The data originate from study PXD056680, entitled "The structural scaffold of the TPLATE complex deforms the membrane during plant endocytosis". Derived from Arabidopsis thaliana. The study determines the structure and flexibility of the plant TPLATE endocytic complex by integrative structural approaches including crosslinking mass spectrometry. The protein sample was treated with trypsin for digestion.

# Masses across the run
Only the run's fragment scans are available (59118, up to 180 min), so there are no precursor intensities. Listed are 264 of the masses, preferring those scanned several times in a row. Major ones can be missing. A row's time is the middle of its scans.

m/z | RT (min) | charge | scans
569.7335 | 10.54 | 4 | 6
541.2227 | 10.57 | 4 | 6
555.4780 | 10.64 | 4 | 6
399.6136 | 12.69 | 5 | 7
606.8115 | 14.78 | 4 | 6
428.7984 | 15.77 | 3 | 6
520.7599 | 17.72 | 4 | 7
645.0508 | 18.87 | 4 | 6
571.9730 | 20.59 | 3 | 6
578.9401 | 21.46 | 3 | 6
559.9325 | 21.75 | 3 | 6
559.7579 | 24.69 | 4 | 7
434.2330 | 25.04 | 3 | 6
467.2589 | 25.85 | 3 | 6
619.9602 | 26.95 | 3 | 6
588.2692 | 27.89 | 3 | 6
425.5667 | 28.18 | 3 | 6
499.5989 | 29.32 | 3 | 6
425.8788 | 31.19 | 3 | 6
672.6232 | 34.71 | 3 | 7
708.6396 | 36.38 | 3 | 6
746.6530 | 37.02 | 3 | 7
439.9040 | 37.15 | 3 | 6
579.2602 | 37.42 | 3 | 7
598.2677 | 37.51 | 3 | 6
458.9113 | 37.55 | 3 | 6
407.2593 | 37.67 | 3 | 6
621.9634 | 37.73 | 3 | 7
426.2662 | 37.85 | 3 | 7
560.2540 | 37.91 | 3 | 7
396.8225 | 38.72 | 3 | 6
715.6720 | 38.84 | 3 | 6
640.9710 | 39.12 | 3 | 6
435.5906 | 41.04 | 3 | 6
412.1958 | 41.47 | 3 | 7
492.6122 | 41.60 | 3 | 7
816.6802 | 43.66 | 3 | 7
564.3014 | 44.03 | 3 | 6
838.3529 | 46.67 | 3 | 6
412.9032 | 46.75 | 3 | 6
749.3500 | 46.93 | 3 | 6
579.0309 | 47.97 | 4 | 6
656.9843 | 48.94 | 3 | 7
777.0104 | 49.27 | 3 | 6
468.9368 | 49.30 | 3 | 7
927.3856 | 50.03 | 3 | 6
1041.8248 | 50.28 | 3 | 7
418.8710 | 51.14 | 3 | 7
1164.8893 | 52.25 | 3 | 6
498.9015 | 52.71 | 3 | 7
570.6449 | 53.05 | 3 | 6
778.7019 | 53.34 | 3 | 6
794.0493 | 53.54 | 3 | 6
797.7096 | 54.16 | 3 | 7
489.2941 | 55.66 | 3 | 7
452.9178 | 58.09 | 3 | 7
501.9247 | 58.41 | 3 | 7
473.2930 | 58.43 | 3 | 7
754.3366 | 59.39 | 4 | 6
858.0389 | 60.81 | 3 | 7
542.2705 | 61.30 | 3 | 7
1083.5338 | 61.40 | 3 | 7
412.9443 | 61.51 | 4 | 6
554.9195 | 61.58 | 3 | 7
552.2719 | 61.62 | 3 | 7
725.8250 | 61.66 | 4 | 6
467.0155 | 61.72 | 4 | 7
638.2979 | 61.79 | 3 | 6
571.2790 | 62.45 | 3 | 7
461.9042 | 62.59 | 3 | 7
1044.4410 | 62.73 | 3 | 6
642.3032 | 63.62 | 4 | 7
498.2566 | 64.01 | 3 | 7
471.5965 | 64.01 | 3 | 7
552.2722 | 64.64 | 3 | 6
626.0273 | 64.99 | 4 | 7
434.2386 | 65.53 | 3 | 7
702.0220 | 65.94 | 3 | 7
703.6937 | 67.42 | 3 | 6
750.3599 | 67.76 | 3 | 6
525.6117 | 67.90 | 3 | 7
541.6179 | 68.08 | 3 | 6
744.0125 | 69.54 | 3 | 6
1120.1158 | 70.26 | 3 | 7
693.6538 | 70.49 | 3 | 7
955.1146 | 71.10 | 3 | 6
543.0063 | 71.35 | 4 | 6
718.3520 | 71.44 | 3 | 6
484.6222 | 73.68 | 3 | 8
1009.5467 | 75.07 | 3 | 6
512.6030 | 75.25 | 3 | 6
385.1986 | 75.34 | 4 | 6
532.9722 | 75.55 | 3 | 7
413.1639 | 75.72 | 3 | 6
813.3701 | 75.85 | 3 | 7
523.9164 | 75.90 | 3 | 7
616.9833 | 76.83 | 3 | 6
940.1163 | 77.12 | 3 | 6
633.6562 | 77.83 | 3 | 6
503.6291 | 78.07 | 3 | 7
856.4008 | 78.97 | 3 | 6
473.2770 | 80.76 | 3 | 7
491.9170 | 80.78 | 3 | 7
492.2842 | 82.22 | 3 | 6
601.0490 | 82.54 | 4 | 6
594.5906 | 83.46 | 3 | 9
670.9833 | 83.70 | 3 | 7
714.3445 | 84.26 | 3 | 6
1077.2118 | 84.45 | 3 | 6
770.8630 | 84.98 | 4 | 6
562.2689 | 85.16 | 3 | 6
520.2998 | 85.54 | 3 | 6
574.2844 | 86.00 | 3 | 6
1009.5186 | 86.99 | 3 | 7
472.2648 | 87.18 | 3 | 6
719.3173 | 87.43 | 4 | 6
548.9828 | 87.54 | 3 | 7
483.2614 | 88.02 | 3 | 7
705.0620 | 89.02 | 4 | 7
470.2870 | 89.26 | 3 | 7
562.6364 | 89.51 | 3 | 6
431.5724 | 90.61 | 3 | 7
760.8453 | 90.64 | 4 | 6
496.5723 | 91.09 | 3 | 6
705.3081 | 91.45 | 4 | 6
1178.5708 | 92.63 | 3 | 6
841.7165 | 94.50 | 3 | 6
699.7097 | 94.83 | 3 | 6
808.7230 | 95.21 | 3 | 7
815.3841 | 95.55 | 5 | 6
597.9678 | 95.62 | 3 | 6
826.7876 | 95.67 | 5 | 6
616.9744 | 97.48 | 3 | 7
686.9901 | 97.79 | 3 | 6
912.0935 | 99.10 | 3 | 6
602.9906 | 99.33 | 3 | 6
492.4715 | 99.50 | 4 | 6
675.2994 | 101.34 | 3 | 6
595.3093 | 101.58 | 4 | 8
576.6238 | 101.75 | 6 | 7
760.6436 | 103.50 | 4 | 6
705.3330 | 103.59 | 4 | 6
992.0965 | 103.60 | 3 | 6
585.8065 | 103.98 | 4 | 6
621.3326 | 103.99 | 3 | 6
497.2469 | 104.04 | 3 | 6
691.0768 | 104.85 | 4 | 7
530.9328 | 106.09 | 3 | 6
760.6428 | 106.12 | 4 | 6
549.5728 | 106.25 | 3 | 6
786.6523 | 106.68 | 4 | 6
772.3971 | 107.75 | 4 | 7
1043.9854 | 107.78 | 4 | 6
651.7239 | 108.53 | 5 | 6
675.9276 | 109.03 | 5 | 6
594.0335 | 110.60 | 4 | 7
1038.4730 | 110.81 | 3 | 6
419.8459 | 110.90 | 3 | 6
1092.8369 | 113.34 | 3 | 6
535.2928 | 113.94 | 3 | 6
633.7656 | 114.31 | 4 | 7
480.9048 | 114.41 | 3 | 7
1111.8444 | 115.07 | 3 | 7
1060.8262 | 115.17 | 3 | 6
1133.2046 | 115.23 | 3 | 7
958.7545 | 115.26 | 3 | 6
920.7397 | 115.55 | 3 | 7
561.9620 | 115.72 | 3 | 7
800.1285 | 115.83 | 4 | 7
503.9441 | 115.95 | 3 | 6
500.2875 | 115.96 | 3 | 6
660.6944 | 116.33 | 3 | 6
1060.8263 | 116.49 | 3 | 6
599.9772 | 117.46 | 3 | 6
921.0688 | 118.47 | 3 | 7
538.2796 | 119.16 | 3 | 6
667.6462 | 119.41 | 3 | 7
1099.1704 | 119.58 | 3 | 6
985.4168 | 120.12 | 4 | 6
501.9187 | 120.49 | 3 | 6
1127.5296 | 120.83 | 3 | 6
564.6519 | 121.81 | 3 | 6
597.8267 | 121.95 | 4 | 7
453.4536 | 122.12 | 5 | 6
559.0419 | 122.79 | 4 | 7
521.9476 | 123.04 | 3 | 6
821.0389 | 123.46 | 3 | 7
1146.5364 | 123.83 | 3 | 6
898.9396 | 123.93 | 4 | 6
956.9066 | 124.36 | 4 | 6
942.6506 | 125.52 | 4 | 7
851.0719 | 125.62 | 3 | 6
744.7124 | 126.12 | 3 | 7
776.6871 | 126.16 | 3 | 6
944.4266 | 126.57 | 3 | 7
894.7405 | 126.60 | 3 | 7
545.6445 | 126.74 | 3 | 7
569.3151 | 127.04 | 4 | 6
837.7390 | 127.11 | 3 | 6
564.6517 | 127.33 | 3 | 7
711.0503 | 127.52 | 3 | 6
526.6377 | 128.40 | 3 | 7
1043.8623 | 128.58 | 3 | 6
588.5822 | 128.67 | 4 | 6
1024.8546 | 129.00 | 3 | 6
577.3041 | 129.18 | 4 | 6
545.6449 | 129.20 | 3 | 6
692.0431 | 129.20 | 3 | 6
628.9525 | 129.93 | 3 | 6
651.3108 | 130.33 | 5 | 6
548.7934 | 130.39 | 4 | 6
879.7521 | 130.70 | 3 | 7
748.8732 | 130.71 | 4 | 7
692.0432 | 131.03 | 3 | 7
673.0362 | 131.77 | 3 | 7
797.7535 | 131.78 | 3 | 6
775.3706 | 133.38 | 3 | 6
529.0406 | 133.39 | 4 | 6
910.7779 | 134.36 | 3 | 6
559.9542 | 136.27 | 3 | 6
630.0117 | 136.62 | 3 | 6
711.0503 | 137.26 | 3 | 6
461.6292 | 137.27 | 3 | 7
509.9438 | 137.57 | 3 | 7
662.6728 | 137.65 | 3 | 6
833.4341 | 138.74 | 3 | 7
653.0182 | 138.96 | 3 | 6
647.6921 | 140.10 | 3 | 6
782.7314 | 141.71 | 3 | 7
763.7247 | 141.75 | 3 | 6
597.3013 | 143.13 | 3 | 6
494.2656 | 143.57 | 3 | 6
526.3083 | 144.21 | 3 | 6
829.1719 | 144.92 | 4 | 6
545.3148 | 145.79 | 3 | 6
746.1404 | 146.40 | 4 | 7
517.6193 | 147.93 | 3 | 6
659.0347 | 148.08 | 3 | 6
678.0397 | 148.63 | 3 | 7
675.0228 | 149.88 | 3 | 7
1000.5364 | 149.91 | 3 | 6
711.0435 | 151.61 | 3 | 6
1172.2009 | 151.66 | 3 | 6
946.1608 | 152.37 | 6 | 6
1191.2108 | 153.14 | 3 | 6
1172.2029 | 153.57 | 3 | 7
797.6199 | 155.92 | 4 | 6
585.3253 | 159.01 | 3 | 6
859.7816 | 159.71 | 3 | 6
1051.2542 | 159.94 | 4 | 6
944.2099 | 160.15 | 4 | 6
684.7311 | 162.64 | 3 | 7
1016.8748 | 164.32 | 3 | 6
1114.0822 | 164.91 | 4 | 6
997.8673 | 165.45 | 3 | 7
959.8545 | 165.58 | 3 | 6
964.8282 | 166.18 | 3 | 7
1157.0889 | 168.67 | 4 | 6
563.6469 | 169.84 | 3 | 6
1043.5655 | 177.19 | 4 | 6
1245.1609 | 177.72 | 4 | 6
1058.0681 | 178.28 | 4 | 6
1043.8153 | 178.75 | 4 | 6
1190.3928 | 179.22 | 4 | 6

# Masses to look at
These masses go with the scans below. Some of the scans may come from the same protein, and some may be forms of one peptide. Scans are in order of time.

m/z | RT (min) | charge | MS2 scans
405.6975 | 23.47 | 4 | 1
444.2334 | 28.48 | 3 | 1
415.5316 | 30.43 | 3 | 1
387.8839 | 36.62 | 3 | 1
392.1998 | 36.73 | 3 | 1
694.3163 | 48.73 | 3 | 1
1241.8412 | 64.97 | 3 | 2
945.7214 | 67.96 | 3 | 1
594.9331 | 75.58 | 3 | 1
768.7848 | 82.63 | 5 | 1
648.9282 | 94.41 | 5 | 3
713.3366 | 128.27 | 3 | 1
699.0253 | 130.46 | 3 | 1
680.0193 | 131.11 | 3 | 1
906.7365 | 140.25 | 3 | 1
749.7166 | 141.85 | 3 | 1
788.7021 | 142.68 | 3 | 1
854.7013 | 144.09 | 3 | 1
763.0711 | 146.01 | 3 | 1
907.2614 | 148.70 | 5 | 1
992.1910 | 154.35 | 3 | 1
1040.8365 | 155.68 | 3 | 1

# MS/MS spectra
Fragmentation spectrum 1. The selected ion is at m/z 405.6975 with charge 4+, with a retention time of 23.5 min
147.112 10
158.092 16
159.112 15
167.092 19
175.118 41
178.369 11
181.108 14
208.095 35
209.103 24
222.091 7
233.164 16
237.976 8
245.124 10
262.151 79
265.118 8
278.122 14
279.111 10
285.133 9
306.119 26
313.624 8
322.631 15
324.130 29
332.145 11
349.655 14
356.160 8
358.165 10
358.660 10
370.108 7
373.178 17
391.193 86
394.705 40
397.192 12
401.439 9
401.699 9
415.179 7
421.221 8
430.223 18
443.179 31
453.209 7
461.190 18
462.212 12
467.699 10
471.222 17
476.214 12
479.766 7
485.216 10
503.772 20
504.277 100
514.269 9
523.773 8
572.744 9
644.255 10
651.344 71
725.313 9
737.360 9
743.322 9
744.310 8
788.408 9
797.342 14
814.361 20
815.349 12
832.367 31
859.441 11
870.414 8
Best hit: EH(+57.02)HNSVAHFLESR, doubtful or (+57.02)-EHHNSVAHFLESR, doubtful or E(+57.02)HHNSVAHFLESR, doubtful
Assignments (top candidate):
m/z 158.092: y(1)-NH3+
m/z 175.118: y(1)+
m/z 181.108: int(AH-CO)
m/z 209.103: int(AH)
m/z 222.091: b(3)-H2O++
m/z 245.124: y(2)-NH3+
m/z 262.151: y(2)+
m/z 279.111: b(4)-H2O++
m/z 285.133: int(HF)
m/z 306.119: b(2)-H2O+
m/z 322.631: b(5)-H2O++
m/z 324.130: b(2)+
m/z 332.145: int(H(+57.02)H)
m/z 373.178: y(3)-H2O+
m/z 391.193: y(3)+
m/z 394.705: y(6)++
m/z 401.439: parent-NH3++++
m/z 421.221: y(7)-H2O++
m/z 430.223: y(7)++
m/z 443.179: b(3)-H2O+
m/z 461.190: b(3)+
m/z 476.214: b(8)-H2O++
m/z 485.216: b(8)++
m/z 504.277: y(4)+
m/z 514.269: y(9)-H2O++
m/z 644.255: b(5)-H2O+
m/z 651.344: y(5)+
m/z 737.360: y(12)-NH3++
m/z 743.322: b(6)-H2O+
m/z 744.310: b(6)-NH3+
m/z 788.408: y(6)+
m/z 814.361: b(7)-H2O+
m/z 815.349: b(7)-NH3+
m/z 832.367: b(7)+
m/z 859.441: y(7)+

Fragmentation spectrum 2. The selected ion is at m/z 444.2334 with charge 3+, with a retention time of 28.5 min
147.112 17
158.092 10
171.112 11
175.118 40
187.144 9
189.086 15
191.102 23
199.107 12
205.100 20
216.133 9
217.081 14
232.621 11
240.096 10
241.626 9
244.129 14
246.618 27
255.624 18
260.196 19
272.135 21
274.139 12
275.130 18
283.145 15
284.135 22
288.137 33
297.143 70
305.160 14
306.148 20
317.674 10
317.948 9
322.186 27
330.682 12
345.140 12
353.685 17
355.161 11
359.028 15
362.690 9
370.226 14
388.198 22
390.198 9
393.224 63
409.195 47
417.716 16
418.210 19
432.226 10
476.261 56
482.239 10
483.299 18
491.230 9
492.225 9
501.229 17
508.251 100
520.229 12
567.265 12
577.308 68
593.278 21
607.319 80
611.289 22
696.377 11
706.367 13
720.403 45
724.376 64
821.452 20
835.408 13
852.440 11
Best hit: RDHTTLVDAFR, confident
Assignments:
m/z 158.092: y(1)-NH3+
m/z 175.118: y(1)+
m/z 205.100: b(3)++
m/z 246.618: b(4)-H2O++
m/z 255.624: b(4)++
m/z 272.135: b(2)+
m/z 297.143: b(5)-H2O++
m/z 305.160: y(2)-NH3+
m/z 306.148: b(5)++
m/z 322.186: y(2)+
m/z 353.685: b(6)-H2O++
m/z 362.690: b(6)++
m/z 393.224: y(3)+
m/z 409.195: b(3)+
m/z 492.225: b(4)-H2O+
m/z 508.251: y(4)+
m/z 593.278: b(5)-H2O+
m/z 607.319: y(5)+
m/z 611.289: b(5)+
m/z 696.377: a(6)+
m/z 706.367: b(6)-H2O+
m/z 720.403: y(6)+
m/z 724.376: b(6)+
m/z 821.452: y(7)+

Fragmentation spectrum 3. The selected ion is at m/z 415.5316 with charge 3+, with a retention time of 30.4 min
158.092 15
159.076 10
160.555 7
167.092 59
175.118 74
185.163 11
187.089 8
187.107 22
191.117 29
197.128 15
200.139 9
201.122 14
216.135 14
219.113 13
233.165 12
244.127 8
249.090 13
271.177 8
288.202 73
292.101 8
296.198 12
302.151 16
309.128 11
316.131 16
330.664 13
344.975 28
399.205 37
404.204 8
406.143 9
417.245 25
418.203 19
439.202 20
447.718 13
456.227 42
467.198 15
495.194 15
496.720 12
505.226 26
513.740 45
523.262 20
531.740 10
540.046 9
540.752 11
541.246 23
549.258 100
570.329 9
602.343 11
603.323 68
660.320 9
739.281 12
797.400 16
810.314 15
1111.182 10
Best hit: FADNH(+57.02)WELR, fairly confident
Assignments:
m/z 158.092: y(1)-NH3+
m/z 175.118: y(1)+
m/z 191.117: a(2)+
m/z 219.113: b(2)+
m/z 271.177: y(2)-NH3+
m/z 288.202: y(2)+
m/z 309.128: int(NH(+57.02))
m/z 316.131: b(3)-H2O+
m/z 399.205: y(5)++
m/z 417.245: y(3)+
m/z 447.718: y(6)-NH3++
m/z 456.227: y(6)++
m/z 495.194: int(ADNH(+57.02))
m/z 505.226: y(7)-NH3++
m/z 513.740: y(7)++
m/z 549.258: y(8)++
m/z 603.323: y(4)+
m/z 797.400: y(5)+

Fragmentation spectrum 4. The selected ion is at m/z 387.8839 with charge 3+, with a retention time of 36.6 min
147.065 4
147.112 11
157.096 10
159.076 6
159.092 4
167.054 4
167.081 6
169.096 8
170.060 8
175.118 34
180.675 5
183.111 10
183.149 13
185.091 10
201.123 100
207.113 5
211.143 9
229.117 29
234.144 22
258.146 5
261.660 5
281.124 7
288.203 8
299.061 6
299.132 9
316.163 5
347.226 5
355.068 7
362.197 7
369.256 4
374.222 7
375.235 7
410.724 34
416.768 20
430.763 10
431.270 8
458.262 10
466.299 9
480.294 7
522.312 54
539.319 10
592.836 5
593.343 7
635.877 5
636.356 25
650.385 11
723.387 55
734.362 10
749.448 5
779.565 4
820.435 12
Best hit: DLLPSNPHLR, confident
Assignments:
m/z 157.096: int(PS-CO)
m/z 167.081: int(PS-H2O)
m/z 175.118: y(1)+
m/z 183.149: int(LP-CO)
m/z 185.091: int(PS)
m/z 201.123: a(2)+
m/z 211.143: int(LP)
m/z 229.117: b(2)+
m/z 261.660: y(4)++
m/z 281.124: int(PSN-H2O)
m/z 288.203: y(2)+
m/z 299.132: int(PSN)
m/z 362.197: y(6)++
m/z 410.724: y(7)++
m/z 458.262: y(8)-H2O++
m/z 522.312: y(4)+
m/z 636.356: y(5)+
m/z 723.387: y(6)+
m/z 820.435: y(7)+

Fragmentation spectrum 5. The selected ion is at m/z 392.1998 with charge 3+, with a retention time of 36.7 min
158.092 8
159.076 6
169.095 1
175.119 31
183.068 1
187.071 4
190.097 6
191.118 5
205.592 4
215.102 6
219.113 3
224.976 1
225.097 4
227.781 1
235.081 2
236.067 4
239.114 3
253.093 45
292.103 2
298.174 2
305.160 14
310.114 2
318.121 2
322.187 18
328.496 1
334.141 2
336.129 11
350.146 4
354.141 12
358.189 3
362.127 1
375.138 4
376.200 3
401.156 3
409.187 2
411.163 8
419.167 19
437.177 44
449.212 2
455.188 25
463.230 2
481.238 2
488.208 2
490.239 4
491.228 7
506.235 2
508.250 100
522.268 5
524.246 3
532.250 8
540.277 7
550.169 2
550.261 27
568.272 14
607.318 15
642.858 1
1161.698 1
Against scan 2, the neutral mass is about 156.10 Da lighter. Shared peaks include that scan's y(1)+, y(2)+, y(4)+ and y(5)+. Shifted by that mass: scan 2's b(3)+ to 253.093 (b(2)+ here), b(5)+ to 455.188 (b(4)+ here), b(6)+ to 568.272 (b(5)+ here).
Best hit: DHTTLVDAFR, confident
Assignments:
m/z 158.092: y(1)-NH3+
m/z 159.076: int(DA-CO)
m/z 175.119: y(1)+
m/z 187.071: int(DA)
m/z 191.118: int(AF-CO)
m/z 215.102: int(VD)
m/z 219.113: int(AF)
m/z 225.097: a(2)+
m/z 235.081: b(2)-H2O+
m/z 239.114: int(HT)
m/z 253.093: b(2)+
m/z 305.160: y(2)-NH3+
m/z 322.187: y(2)+
m/z 334.141: int(DAF)
m/z 336.129: b(3)-H2O+
m/z 354.141: b(3)+
m/z 376.200: y(3)-NH3+
m/z 437.177: b(4)-H2O+
m/z 455.188: b(4)+
m/z 490.239: y(4)-H2O+
m/z 491.228: y(4)-NH3+
m/z 508.250: y(4)+
m/z 540.277: a(5)+
m/z 550.261: b(5)-H2O+
m/z 568.272: b(5)+
m/z 607.318: y(5)+

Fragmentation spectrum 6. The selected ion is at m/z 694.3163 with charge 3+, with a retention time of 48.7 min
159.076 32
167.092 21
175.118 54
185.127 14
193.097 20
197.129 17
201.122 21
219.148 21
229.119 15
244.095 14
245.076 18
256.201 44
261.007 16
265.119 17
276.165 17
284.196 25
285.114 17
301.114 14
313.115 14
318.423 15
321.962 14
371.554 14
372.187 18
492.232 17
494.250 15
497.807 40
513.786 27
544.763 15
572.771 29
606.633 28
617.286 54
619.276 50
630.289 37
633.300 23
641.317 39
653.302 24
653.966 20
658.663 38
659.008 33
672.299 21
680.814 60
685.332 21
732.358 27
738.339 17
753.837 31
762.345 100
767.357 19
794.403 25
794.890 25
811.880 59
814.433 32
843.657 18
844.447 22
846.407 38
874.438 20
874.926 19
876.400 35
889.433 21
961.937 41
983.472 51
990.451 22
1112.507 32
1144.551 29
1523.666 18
Best hit: ASGNEVYTFEHNLSNNER, confident
Assignments:
m/z 159.076: b(2)+
m/z 175.118: y(1)+
m/z 201.122: int(LS)
m/z 229.119: int(EV)
m/z 265.119: int(YT)
m/z 301.114: int(GNE)
m/z 313.115: b(4)-NH3+
m/z 492.232: y(8)++
m/z 619.276: y(5)+
m/z 630.289: y(10)++
m/z 672.299: y(11)-NH3++
m/z 680.814: y(11)++
m/z 732.358: y(6)+
m/z 753.837: y(12)-NH3++
m/z 762.345: y(12)++
m/z 811.880: y(13)++
m/z 846.407: y(7)+
m/z 876.400: y(14)++
m/z 961.937: y(16)++
m/z 983.472: y(8)+
m/z 1112.507: y(9)+
m/z 1523.666: y(12)+

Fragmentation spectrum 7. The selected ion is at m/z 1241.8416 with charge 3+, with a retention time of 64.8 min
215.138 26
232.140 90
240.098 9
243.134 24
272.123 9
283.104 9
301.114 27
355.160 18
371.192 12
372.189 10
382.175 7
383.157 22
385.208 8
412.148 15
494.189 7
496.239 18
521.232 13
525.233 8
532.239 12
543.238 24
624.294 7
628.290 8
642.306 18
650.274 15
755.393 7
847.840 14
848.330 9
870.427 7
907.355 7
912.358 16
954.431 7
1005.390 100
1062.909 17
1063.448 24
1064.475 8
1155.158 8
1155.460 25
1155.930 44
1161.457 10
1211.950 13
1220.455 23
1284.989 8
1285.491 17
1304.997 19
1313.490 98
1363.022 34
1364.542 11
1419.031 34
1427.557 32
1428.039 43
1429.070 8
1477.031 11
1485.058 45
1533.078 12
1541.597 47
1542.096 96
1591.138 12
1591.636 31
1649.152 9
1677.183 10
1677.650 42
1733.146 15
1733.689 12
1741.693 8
Best hit: LEQGDVLDEVGEEGEDGEEEEEEDRQEESSDGR, confident
Assignments:
m/z 215.138: a(2)+
m/z 232.140: y(2)+
m/z 243.134: b(2)+
m/z 272.123: int(GDV)
m/z 301.114: int(QGD)
m/z 371.192: b(3)+
m/z 385.208: int(GDVL)
m/z 521.232: y(5)+
m/z 525.233: b(5)-H2O+
m/z 532.239: y(9)++
m/z 543.238: b(5)+
m/z 624.294: b(6)-H2O+
m/z 642.306: b(6)+
m/z 650.274: y(6)+
m/z 755.393: b(7)+
m/z 847.840: y(14)++
m/z 870.427: b(8)+
m/z 912.358: y(15)++
m/z 1005.390: y(17)++
m/z 1062.909: y(18)++
m/z 1155.930: y(20)++
m/z 1161.457: y(10)-NH3+
m/z 1211.950: y(21)-NH3++
m/z 1220.455: y(21)++
m/z 1284.989: y(22)++
m/z 1285.491: y(22)++ 13C
m/z 1313.490: y(23)++
m/z 1363.022: y(24)++
m/z 1419.031: y(25)-NH3++
m/z 1427.557: y(25)++
m/z 1485.058: y(26)++
m/z 1533.078: y(27)-NH3++
m/z 1541.597: y(27)++
m/z 1542.096: y(27)++ 13C
m/z 1591.138: y(28)++
m/z 1591.636: y(28)++ 13C
m/z 1677.183: y(30)++
m/z 1677.650: y(14)-NH3+

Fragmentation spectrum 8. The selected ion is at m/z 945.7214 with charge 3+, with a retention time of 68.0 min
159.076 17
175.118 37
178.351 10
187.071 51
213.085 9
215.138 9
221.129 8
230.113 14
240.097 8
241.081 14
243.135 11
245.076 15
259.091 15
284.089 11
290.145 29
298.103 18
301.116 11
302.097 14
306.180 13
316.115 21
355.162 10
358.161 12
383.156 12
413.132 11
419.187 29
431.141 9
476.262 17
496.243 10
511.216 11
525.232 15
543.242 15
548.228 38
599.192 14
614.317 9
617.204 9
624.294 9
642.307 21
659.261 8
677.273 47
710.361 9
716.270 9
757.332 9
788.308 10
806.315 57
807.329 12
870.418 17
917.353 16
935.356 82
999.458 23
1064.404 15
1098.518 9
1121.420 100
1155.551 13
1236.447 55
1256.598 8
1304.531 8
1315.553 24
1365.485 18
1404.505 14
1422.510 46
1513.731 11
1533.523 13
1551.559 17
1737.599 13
Against scan 7, this peptide measures about 888.36 Da lighter. Recurring here: scan 7's b(2)+, b(5)+, b(6)+ and b(8)+.
Best hit: LEQGDVLDEVGEEGEDGEEEEEEDR, confident
Assignments:
m/z 159.076: int(GE-CO)
m/z 175.118: y(1)+
m/z 187.071: int(GE)
m/z 215.138: a(2)+
m/z 241.081: int(EE-H2O)
m/z 243.135: b(2)+
m/z 245.076: int(DE)
m/z 259.091: int(EE)
m/z 284.089: int(GED-H2O)
m/z 290.145: y(2)+
m/z 298.103: int(GEE-H2O)
m/z 301.116: int(QGD)
m/z 302.097: int(GED)
m/z 316.115: int(GEE)
m/z 358.161: int(LDE)
m/z 419.187: y(3)+
m/z 431.141: int(EGED)
m/z 525.232: b(5)-H2O+
m/z 543.242: b(5)+
m/z 548.228: y(4)+
m/z 614.317: a(6)+
m/z 624.294: b(6)-H2O+
m/z 642.307: b(6)+
m/z 659.261: y(5)-H2O+
m/z 677.273: y(5)+
m/z 788.308: y(6)-H2O+
m/z 806.315: y(6)+
m/z 870.418: b(8)+
m/z 917.353: y(7)-H2O+
m/z 935.356: y(7)+
m/z 999.458: b(9)+
m/z 1064.404: y(8)+
m/z 1098.518: b(10)+
m/z 1121.420: y(9)+
m/z 1155.551: b(11)+
m/z 1236.447: y(10)+
m/z 1365.485: y(11)+
m/z 1404.505: y(12)-H2O+
m/z 1422.510: y(12)+
m/z 1551.559: y(13)+
m/z 1737.599: y(15)+

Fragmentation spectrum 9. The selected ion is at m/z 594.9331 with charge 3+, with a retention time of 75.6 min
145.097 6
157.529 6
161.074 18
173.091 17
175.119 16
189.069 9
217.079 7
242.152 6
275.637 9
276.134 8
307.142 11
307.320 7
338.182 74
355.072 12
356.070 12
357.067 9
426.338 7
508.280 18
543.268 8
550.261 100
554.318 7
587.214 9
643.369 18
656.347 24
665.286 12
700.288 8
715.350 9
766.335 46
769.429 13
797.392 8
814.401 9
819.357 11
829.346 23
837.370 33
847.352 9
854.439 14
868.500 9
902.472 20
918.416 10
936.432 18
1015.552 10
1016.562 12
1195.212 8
Best hit: GMTEDALEVATDPDYR, confident
Assignments:
m/z 145.097: int(AT-CO)
m/z 161.074: a(2)+
m/z 173.091: int(AT)
m/z 175.119: y(1)+
m/z 189.069: b(2)+
m/z 217.079: int(TD)
m/z 275.637: y(4)++
m/z 338.182: y(2)+
m/z 550.261: y(4)+
m/z 587.214: b(6)-H2O+
m/z 665.286: y(5)+
m/z 700.288: b(7)-H2O+
m/z 766.335: y(6)+
m/z 819.357: y(7)-H2O+
m/z 829.346: b(8)-H2O+
m/z 837.370: y(7)+
m/z 847.352: b(8)+
m/z 918.416: y(8)-H2O+
m/z 936.432: y(8)+

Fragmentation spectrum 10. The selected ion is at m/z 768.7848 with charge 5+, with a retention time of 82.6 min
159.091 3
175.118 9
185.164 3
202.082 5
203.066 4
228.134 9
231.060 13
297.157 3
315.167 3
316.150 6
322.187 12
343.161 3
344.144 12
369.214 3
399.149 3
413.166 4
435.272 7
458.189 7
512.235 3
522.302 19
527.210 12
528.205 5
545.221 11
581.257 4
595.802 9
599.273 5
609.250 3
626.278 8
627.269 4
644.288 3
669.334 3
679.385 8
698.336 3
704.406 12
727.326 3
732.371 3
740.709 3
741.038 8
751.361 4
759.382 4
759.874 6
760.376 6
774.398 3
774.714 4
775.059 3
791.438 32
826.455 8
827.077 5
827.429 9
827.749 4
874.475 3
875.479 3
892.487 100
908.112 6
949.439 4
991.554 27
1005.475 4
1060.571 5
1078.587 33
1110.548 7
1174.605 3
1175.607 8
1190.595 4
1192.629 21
Best hit: unassigned

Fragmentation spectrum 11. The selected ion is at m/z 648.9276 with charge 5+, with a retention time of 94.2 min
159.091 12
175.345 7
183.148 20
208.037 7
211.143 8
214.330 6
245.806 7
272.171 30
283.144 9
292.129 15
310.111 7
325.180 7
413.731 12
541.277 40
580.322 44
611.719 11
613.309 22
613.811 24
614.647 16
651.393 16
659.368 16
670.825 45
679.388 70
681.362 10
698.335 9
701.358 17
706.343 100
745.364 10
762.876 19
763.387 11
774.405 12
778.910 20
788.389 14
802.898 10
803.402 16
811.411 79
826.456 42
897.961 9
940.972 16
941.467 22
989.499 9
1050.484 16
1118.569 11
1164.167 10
Best hit: no reliable match

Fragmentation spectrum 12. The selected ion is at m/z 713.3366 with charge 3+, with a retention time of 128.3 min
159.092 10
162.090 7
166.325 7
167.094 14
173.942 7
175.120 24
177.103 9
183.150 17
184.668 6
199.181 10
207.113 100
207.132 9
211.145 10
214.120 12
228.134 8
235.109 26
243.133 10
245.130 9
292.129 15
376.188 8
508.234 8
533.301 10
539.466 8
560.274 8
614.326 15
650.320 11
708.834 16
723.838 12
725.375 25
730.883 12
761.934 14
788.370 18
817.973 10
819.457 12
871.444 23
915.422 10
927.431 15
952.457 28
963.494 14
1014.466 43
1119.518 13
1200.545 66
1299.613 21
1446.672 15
Best hit: SFGSALEFVWSSDGEH(+57.02)AVR, tentative or SFGSALEFVWSSDGE(+57.02)HAVR, doubtful
Assignments (top candidate):
m/z 159.092: immonium W
m/z 175.120: y(1)+
m/z 207.113: a(2)+
m/z 235.109: b(2)+
m/z 243.133: int(LE)
m/z 292.129: b(3)+
m/z 376.188: int(EFV)
m/z 650.320: y(11)++
m/z 723.838: y(12)++
m/z 725.375: y(6)+
m/z 788.370: y(13)++
m/z 915.422: y(16)-NH3++
m/z 927.431: y(8)+
m/z 952.457: y(17)++
m/z 1014.466: y(9)+
m/z 1200.545: y(10)+
m/z 1299.613: y(11)+
m/z 1446.672: y(12)+

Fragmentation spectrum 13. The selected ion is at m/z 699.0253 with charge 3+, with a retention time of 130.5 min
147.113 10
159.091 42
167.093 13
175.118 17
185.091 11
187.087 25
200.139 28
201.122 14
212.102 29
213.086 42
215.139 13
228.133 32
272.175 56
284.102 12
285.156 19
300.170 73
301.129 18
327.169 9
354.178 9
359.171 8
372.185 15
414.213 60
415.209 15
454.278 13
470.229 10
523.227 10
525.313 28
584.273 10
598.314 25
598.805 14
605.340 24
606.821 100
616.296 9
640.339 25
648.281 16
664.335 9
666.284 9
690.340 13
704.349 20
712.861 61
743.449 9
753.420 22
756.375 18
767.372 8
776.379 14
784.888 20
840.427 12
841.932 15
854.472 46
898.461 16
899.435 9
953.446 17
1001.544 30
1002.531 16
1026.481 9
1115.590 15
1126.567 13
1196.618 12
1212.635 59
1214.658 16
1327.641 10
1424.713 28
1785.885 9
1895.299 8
Best hit: IWNLGSPDPNFTLDAH(+57.02)LK, leaning
Assignments:
m/z 147.113: y(1)+
m/z 159.091: immonium W
m/z 185.091: int(SP)
m/z 200.139: int(NL-CO)
m/z 212.102: int(PN)
m/z 213.086: int(PD)
m/z 215.139: int(TL)
m/z 228.133: int(NL)
m/z 272.175: a(2)+
m/z 285.156: int(NLG)
m/z 300.170: b(2)+
m/z 301.129: int(WN)
m/z 359.171: int(PNF)
m/z 372.185: int(NLGS)
m/z 414.213: b(3)+
m/z 454.278: y(3)+
m/z 525.313: y(4)+
m/z 598.314: y(10)-NH3++
m/z 606.821: y(10)++
m/z 640.339: y(5)+
m/z 664.335: y(11)++
m/z 704.349: y(12)-NH3++
m/z 712.861: y(12)++
m/z 753.420: y(6)+
m/z 756.375: y(13)++
m/z 776.379: y(14)-NH3++
m/z 784.888: y(14)++
m/z 854.472: y(7)+
m/z 1001.544: y(8)+
m/z 1115.590: y(9)+
m/z 1212.635: y(10)+
m/z 1424.713: y(12)+

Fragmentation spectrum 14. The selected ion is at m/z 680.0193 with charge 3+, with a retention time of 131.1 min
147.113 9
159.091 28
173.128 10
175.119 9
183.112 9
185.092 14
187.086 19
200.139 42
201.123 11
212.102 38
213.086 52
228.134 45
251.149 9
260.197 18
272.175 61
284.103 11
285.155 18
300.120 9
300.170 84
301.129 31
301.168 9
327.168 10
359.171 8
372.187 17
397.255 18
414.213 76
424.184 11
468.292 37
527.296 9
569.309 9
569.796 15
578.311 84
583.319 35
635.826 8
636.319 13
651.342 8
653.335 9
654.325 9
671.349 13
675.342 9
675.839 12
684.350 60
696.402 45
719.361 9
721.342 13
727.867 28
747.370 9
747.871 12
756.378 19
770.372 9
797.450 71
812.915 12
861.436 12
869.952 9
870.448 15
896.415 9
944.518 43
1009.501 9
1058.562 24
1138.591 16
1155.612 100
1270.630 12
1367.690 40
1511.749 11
Best hit: IWNLGSPDPNFTLDAHLK, confident
Assignments:
m/z 147.113: y(1)+
m/z 159.091: immonium W
m/z 185.092: int(SP)
m/z 200.139: int(NL-CO)
m/z 212.102: int(PN)
m/z 213.086: int(PD)
m/z 228.134: int(NL)
m/z 251.149: int(HL)
m/z 260.197: y(2)+
m/z 272.175: a(2)+
m/z 285.155: int(NLG)
m/z 300.120: int(SPD)
m/z 300.170: b(2)+
m/z 301.129: int(WN)
m/z 359.171: int(PNF)
m/z 372.187: int(NLGS)
m/z 397.255: y(3)+
m/z 414.213: b(3)+
m/z 424.184: int(PDPN)
m/z 468.292: y(4)+
m/z 527.296: b(4)+
m/z 569.309: y(10)-H2O++
m/z 569.796: y(10)-NH3++
m/z 578.311: y(10)++
m/z 583.319: y(5)+
m/z 635.826: y(11)++
m/z 653.335: b(6)-H2O+
m/z 654.325: b(6)-NH3+
m/z 671.349: b(6)+
m/z 675.342: y(12)-H2O++
m/z 675.839: y(12)-NH3++
m/z 684.350: y(12)++
m/z 696.402: y(6)+
m/z 727.867: y(13)++
m/z 747.370: y(14)-H2O++
m/z 747.871: y(14)-H2O++ 13C
m/z 756.378: y(14)++
m/z 797.450: y(7)+
m/z 812.915: y(15)++
m/z 944.518: y(8)+
m/z 1058.562: y(9)+
m/z 1138.591: y(10)-NH3+
m/z 1155.612: y(10)+
m/z 1270.630: y(11)+
m/z 1367.690: y(12)+
m/z 1511.749: y(14)+

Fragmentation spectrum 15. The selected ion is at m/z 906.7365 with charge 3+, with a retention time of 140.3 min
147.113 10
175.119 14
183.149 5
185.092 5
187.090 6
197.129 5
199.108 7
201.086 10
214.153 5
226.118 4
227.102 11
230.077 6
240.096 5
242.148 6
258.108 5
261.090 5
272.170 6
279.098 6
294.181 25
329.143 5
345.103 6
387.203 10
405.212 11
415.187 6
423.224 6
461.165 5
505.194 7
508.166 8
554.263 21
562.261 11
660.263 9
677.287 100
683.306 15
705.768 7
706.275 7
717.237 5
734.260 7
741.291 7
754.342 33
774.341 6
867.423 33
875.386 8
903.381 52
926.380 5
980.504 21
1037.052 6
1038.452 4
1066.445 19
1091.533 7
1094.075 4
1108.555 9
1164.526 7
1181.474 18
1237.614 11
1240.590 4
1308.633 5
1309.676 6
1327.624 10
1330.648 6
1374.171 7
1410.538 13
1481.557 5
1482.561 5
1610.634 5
Best hit: REEFDPEYDNDAEQLLAEMEFK, confident
Assignments:
m/z 147.113: y(1)+
m/z 199.108: int(PE-CO)
m/z 201.086: int(AE)
m/z 214.153: int(QL-CO)
m/z 227.102: int(PE)
m/z 230.077: int(DN)
m/z 240.096: int(EQ-H2O)
m/z 242.148: int(QL)
m/z 258.108: int(EQ)
m/z 261.090: int(EM)
m/z 279.098: int(YD)
m/z 294.181: y(2)+
m/z 329.143: int(AEQ)
m/z 345.103: int(DND)
m/z 387.203: a(3)+
m/z 405.212: y(3)-H2O+
m/z 415.187: b(3)+
m/z 423.224: y(3)+
m/z 461.165: int(AEME)
m/z 505.194: int(DPEY)
m/z 508.166: int(YDND)
m/z 554.263: y(4)+
m/z 562.261: b(4)+
m/z 660.263: b(5)-NH3+
m/z 677.287: b(5)+
m/z 683.306: y(5)+
m/z 705.768: b(11)++
m/z 706.275: b(11)++ 13C
m/z 734.260: int(PEYDND)
m/z 741.291: b(12)++
m/z 754.342: y(6)+
m/z 774.341: b(6)+
m/z 867.423: y(7)+
m/z 875.386: a(7)+
m/z 903.381: b(7)+
m/z 926.380: b(15)++
m/z 980.504: y(8)+
m/z 1038.452: a(8)+
m/z 1066.445: b(8)+
m/z 1091.533: y(9)-NH3+
m/z 1108.555: y(9)+
m/z 1181.474: b(9)+
m/z 1237.614: y(10)+
m/z 1308.633: y(11)+
m/z 1410.538: b(11)+
m/z 1481.557: b(12)+
m/z 1482.561: b(12)+ 13C
m/z 1610.634: b(13)+

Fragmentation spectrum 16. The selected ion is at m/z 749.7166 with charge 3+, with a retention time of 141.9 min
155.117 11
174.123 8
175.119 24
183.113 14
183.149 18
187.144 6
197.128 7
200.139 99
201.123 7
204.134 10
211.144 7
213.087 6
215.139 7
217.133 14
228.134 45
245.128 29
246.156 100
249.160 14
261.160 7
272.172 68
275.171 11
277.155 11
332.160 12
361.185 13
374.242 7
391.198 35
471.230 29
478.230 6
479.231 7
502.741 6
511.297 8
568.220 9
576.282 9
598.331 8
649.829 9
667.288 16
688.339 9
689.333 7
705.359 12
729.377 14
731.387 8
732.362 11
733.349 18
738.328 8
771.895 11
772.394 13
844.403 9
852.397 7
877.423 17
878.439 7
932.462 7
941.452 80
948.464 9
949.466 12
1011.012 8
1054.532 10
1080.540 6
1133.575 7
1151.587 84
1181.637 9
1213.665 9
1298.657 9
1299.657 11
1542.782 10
Best hit: NIYLNSPFFPLPDMSHVAGK, confident
Assignments:
m/z 183.149: int(PL-CO)
m/z 200.139: a(2)+
m/z 204.134: y(2)+
m/z 211.144: int(PL)
m/z 213.087: int(PD)
m/z 217.133: int(PF-CO)
m/z 228.134: b(2)+
m/z 245.128: int(PF)
m/z 249.160: int(IY-CO)
m/z 275.171: y(3)+
m/z 277.155: int(IY)
m/z 332.160: int(SPF)
m/z 374.242: y(4)+
m/z 391.198: b(3)+
m/z 471.230: y(9)++
m/z 478.230: int(YLNS)
m/z 479.231: int(SPFF)
m/z 511.297: y(5)+
m/z 568.220: int(PDMSH)
m/z 598.331: y(6)+
m/z 649.829: y(12)++
m/z 667.288: int(PDMSHV)
m/z 688.339: b(6)-NH3+
m/z 705.359: b(6)+
m/z 729.377: y(7)+
m/z 771.895: y(14)++
m/z 772.394: y(14)++ 13C
m/z 844.403: y(8)+
m/z 932.462: b(8)-NH3+
m/z 941.452: y(9)+
m/z 949.466: b(8)+
m/z 1054.532: y(10)+
m/z 1133.575: y(11)-H2O+
m/z 1151.587: y(11)+
m/z 1298.657: y(12)+
m/z 1299.657: y(12)+ 13C
m/z 1542.782: y(14)+

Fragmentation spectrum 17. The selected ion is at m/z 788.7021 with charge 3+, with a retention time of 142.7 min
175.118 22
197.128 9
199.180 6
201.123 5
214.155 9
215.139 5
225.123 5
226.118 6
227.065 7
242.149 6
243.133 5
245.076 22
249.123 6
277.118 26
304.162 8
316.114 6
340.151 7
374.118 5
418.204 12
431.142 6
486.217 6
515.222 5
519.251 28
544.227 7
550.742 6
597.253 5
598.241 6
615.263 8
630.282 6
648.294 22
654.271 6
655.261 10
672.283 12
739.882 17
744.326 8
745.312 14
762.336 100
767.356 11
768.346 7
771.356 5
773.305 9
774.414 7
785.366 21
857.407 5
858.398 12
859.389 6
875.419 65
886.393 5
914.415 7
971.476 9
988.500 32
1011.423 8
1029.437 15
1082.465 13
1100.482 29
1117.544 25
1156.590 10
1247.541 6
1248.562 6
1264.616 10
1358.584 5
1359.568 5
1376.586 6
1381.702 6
Best hit: QIDEEGIEDAFELLNETNER, confident
Assignments:
m/z 175.118: y(1)+
m/z 214.155: a(2)+
m/z 215.139: int(IE-CO)
m/z 225.123: b(2)-NH3+
m/z 227.065: int(DE-H2O)
m/z 242.149: b(2)+
m/z 243.133: int(IE)
m/z 245.076: int(DE)
m/z 249.123: int(FE-CO)
m/z 277.118: int(FE)
m/z 304.162: y(2)+
m/z 316.114: int(EEG)
m/z 340.151: b(3)-NH3+
m/z 374.118: int(DEE)
m/z 418.204: y(3)+
m/z 431.142: int(DEEG)
m/z 486.217: b(4)+
m/z 519.251: y(4)+
m/z 597.253: b(5)-H2O+
m/z 598.241: b(5)-NH3+
m/z 615.263: b(5)+
m/z 630.282: y(5)-H2O+
m/z 648.294: y(5)+
m/z 654.271: b(6)-H2O+
m/z 655.261: b(6)-NH3+
m/z 672.283: b(6)+
m/z 744.326: y(6)-H2O+
m/z 745.312: y(6)-NH3+
m/z 762.336: y(6)+
m/z 767.356: b(7)-H2O+
m/z 768.346: b(7)-NH3+
m/z 785.366: b(7)+
m/z 857.407: y(7)-H2O+
m/z 858.398: y(7)-NH3+
m/z 875.419: y(7)+
m/z 914.415: b(8)+
m/z 971.476: y(8)-NH3+
m/z 988.500: y(8)+
m/z 1011.423: b(9)-H2O+
m/z 1029.437: b(9)+
m/z 1082.465: b(10)-H2O+
m/z 1100.482: b(10)+
m/z 1117.544: y(9)+
m/z 1247.541: b(11)+
m/z 1264.616: y(10)+
m/z 1358.584: b(12)-H2O+
m/z 1359.568: b(12)-NH3+
m/z 1376.586: b(12)+

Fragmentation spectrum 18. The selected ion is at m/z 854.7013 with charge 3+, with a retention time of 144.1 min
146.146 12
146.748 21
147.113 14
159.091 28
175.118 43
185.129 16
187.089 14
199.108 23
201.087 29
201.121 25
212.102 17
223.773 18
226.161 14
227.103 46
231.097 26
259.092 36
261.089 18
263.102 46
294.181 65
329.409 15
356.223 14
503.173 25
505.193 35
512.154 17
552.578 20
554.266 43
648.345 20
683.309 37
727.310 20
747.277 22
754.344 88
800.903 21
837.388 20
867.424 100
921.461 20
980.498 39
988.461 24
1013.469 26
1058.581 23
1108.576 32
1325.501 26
Relative to scan 15, the neutral mass is about 156.11 Da lighter. Recurring here: scan 15's y(1)+, y(2)+, y(4)+, y(5)+, y(6)+, y(7)+, y(8)+ and y(9)+. Shifted by that mass: that scan's b(7)+ to 747.277 (b(6)+ here).
Best hit: EEFDPEYDNDAEQLLAEMEFK, confident
Assignments:
m/z 147.113: y(1)+
m/z 185.129: int(LA)
m/z 199.108: int(PE-CO)
m/z 201.087: int(AE)
m/z 227.103: int(PE)
m/z 231.097: a(2)+
m/z 259.092: b(2)+
m/z 261.089: int(EM)
m/z 263.102: int(FD)
m/z 294.181: y(2)+
m/z 503.173: b(4)-H2O+
m/z 505.193: int(DPEY)
m/z 554.266: y(4)+
m/z 683.309: y(5)+
m/z 747.277: b(6)+
m/z 754.344: y(6)+
m/z 867.424: y(7)+
m/z 980.498: y(8)+
m/z 1108.576: y(9)+
m/z 1325.501: b(11)+

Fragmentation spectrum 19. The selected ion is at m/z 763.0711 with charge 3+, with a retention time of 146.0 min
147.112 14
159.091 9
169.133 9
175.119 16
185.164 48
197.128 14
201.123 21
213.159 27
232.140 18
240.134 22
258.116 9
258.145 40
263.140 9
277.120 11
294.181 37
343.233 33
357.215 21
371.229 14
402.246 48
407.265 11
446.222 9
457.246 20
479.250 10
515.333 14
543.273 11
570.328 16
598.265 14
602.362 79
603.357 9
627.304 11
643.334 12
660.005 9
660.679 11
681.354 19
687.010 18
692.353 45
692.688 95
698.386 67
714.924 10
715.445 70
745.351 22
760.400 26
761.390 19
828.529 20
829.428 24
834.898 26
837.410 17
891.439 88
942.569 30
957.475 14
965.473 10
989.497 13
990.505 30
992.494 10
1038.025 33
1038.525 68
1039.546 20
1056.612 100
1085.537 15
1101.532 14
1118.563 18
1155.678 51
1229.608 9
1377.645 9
Best hit: LVPPVYLQMQQVMSHEIFK, confident
Assignments:
m/z 147.112: y(1)+
m/z 185.164: a(2)+
m/z 213.159: b(2)+
m/z 294.181: y(2)+
m/z 407.265: b(4)+
m/z 446.222: y(7)++
m/z 457.246: int(PPVY)
m/z 570.328: int(PPVYL)
m/z 660.005: y(16)+++
m/z 692.353: y(17)+++
m/z 692.688: y(17)+++ 13C
m/z 698.386: int(PPVYLQ)
m/z 760.400: y(6)+
m/z 891.439: y(7)+
m/z 989.497: y(16)++
m/z 990.505: y(8)+
m/z 1038.025: y(17)++
m/z 1038.525: y(17)++ 13C
m/z 1101.532: y(9)-NH3+
m/z 1118.563: y(9)+

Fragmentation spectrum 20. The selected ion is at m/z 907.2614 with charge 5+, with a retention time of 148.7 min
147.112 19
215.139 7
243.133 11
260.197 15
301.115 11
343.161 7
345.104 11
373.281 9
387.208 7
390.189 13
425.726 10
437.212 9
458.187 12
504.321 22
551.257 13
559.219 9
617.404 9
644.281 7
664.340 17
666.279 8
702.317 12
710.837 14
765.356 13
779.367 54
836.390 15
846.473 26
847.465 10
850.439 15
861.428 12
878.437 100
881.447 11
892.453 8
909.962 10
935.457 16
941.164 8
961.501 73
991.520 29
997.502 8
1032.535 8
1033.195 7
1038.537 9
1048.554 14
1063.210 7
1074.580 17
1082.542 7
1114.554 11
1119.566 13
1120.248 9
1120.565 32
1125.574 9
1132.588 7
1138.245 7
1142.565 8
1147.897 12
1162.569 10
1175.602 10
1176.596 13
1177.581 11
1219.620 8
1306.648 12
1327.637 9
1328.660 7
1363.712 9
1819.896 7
Best hit: none found

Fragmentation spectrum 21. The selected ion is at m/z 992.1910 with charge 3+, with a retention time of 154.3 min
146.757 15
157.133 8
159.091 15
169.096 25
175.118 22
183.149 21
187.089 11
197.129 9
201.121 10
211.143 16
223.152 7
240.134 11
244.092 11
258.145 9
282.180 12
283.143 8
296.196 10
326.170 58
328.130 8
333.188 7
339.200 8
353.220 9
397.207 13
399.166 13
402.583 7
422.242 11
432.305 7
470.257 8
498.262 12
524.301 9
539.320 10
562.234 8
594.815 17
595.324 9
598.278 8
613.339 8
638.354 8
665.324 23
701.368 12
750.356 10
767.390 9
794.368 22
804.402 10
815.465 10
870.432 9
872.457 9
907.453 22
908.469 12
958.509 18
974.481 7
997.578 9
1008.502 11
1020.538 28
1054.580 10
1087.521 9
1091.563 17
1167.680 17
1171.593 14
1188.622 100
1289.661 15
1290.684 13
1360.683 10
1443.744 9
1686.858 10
Best hit: unidentified

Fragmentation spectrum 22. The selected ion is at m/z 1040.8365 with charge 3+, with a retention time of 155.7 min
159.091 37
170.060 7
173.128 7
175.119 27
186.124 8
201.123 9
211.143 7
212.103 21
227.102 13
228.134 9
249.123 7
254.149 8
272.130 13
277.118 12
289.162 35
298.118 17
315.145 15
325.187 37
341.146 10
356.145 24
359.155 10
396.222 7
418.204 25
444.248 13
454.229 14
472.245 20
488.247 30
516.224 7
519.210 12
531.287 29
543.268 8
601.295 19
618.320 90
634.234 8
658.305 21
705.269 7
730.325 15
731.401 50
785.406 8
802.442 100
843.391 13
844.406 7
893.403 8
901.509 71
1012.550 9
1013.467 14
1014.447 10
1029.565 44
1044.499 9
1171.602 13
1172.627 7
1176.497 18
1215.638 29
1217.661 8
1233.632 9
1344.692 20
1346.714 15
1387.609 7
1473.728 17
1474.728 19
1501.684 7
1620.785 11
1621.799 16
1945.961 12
Best hit: AAESLADPEEYPNLFEEWQVALSLENR, confident
Assignments:
m/z 159.091: immonium W
m/z 173.128: int(SL-CO)
m/z 175.119: y(1)+
m/z 201.123: int(SL)
m/z 212.103: int(PN)
m/z 227.102: int(PE)
m/z 228.134: int(NL)
m/z 249.123: int(FE-CO)
m/z 277.118: int(FE)
m/z 289.162: y(2)+
m/z 315.145: int(WQ)
m/z 325.187: int(PNL)
m/z 341.146: b(4)-H2O+
m/z 356.145: int(PEE)
m/z 359.155: b(4)+
m/z 418.204: y(3)+
m/z 454.229: b(5)-H2O+
m/z 472.245: b(5)+
m/z 488.247: int(YPNL)
m/z 519.210: int(PEEY)
m/z 531.287: y(4)+
m/z 601.295: y(5)-NH3+
m/z 618.320: y(5)+
m/z 658.305: b(7)+
m/z 731.401: y(6)+
m/z 785.406: y(7)-NH3+
m/z 802.442: y(7)+
m/z 901.509: y(8)+
m/z 1012.550: y(9)-NH3+
m/z 1029.565: y(9)+
m/z 1176.497: b(11)+
m/z 1215.638: y(10)+
m/z 1344.692: y(11)+
m/z 1387.609: b(13)+
m/z 1473.728: y(12)+
m/z 1474.728: y(12)+ 13C
m/z 1620.785: y(13)+
m/z 1621.799: y(13)+ 13C

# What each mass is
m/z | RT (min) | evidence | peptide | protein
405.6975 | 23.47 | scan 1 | EH(+57.02)HNSVAHFLESR (only a guess) | At1g79990, if the peptide is right
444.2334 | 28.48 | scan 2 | RDHTTLVDAFR | At1g79990
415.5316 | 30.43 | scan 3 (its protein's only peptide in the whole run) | FADNH(+57.02)WELR | TAF6 (rests on one peptide)
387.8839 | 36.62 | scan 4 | DLLPSNPHLR | HVT1 (or a close relative)
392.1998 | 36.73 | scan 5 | DHTTLVDAFR | At1g79990
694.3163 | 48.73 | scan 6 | ASGNEVYTFEHNLSNNER | HVT1
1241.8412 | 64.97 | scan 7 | LEQGDVLDEVGEEGEDGEEEEEEDRQEESSDGR | At1g79990
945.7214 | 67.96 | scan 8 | LEQGDVLDEVGEEGEDGEEEEEEDR | At1g79990
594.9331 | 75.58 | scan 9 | GMTEDALEVATDPDYR | At1g79990
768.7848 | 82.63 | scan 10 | not assigned | -
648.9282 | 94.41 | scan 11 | not assigned | -
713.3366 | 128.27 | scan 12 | SFGSALEFVWSSDGEH(+57.02)AVR (uncertain) | At1g79990, if the peptide is right
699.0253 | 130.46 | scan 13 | IWNLGSPDPNFTLDAH(+57.02)LK (uncertain) | At1g79990, if the peptide is right
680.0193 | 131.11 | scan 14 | IWNLGSPDPNFTLDAHLK | At1g79990
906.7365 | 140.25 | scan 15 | REEFDPEYDNDAEQLLAEMEFK | ADA2B
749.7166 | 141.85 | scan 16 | NIYLNSPFFPLPDMSHVAGK | ADA2B
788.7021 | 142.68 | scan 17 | QIDEEGIEDAFELLNETNER | At1g79990
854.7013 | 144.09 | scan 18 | EEFDPEYDNDAEQLLAEMEFK | ADA2B
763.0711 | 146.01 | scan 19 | LVPPVYLQMQQVMSHEIFK | ADA2B
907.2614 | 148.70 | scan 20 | not assigned | -
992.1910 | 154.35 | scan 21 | not assigned | -
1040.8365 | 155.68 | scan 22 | AAESLADPEEYPNLFEEWQVALSLENR | At1g79990

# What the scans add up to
- Scans 2, 5, 7, 8, 9, 14, 17 and 22: 8 peptides of Coatomer subunit beta'-1 (At1g79990, Q9CAA0). These scans cover residues 169-186, 504-523, 629-644, 784-810, 830-840 and 850-882 of its 920 residues. Scans 1, 12 and 13 may belong here too.
- Scans 4 and 6: 2 peptides of DExH-box ATP-dependent RNA helicase DExH6 (HVT1, F4INY4). These scans cover residues 34-51 and 331-340 of its 1299 residues. 1 of the peptides could also come from a close relative.
- Scans 15, 16, 18 and 19: 4 peptides of Transcriptional adapter ADA2b (ADA2B, Q9ATB4). These scans cover residues 146-165, 237-258 and 434-452 of its 487 residues.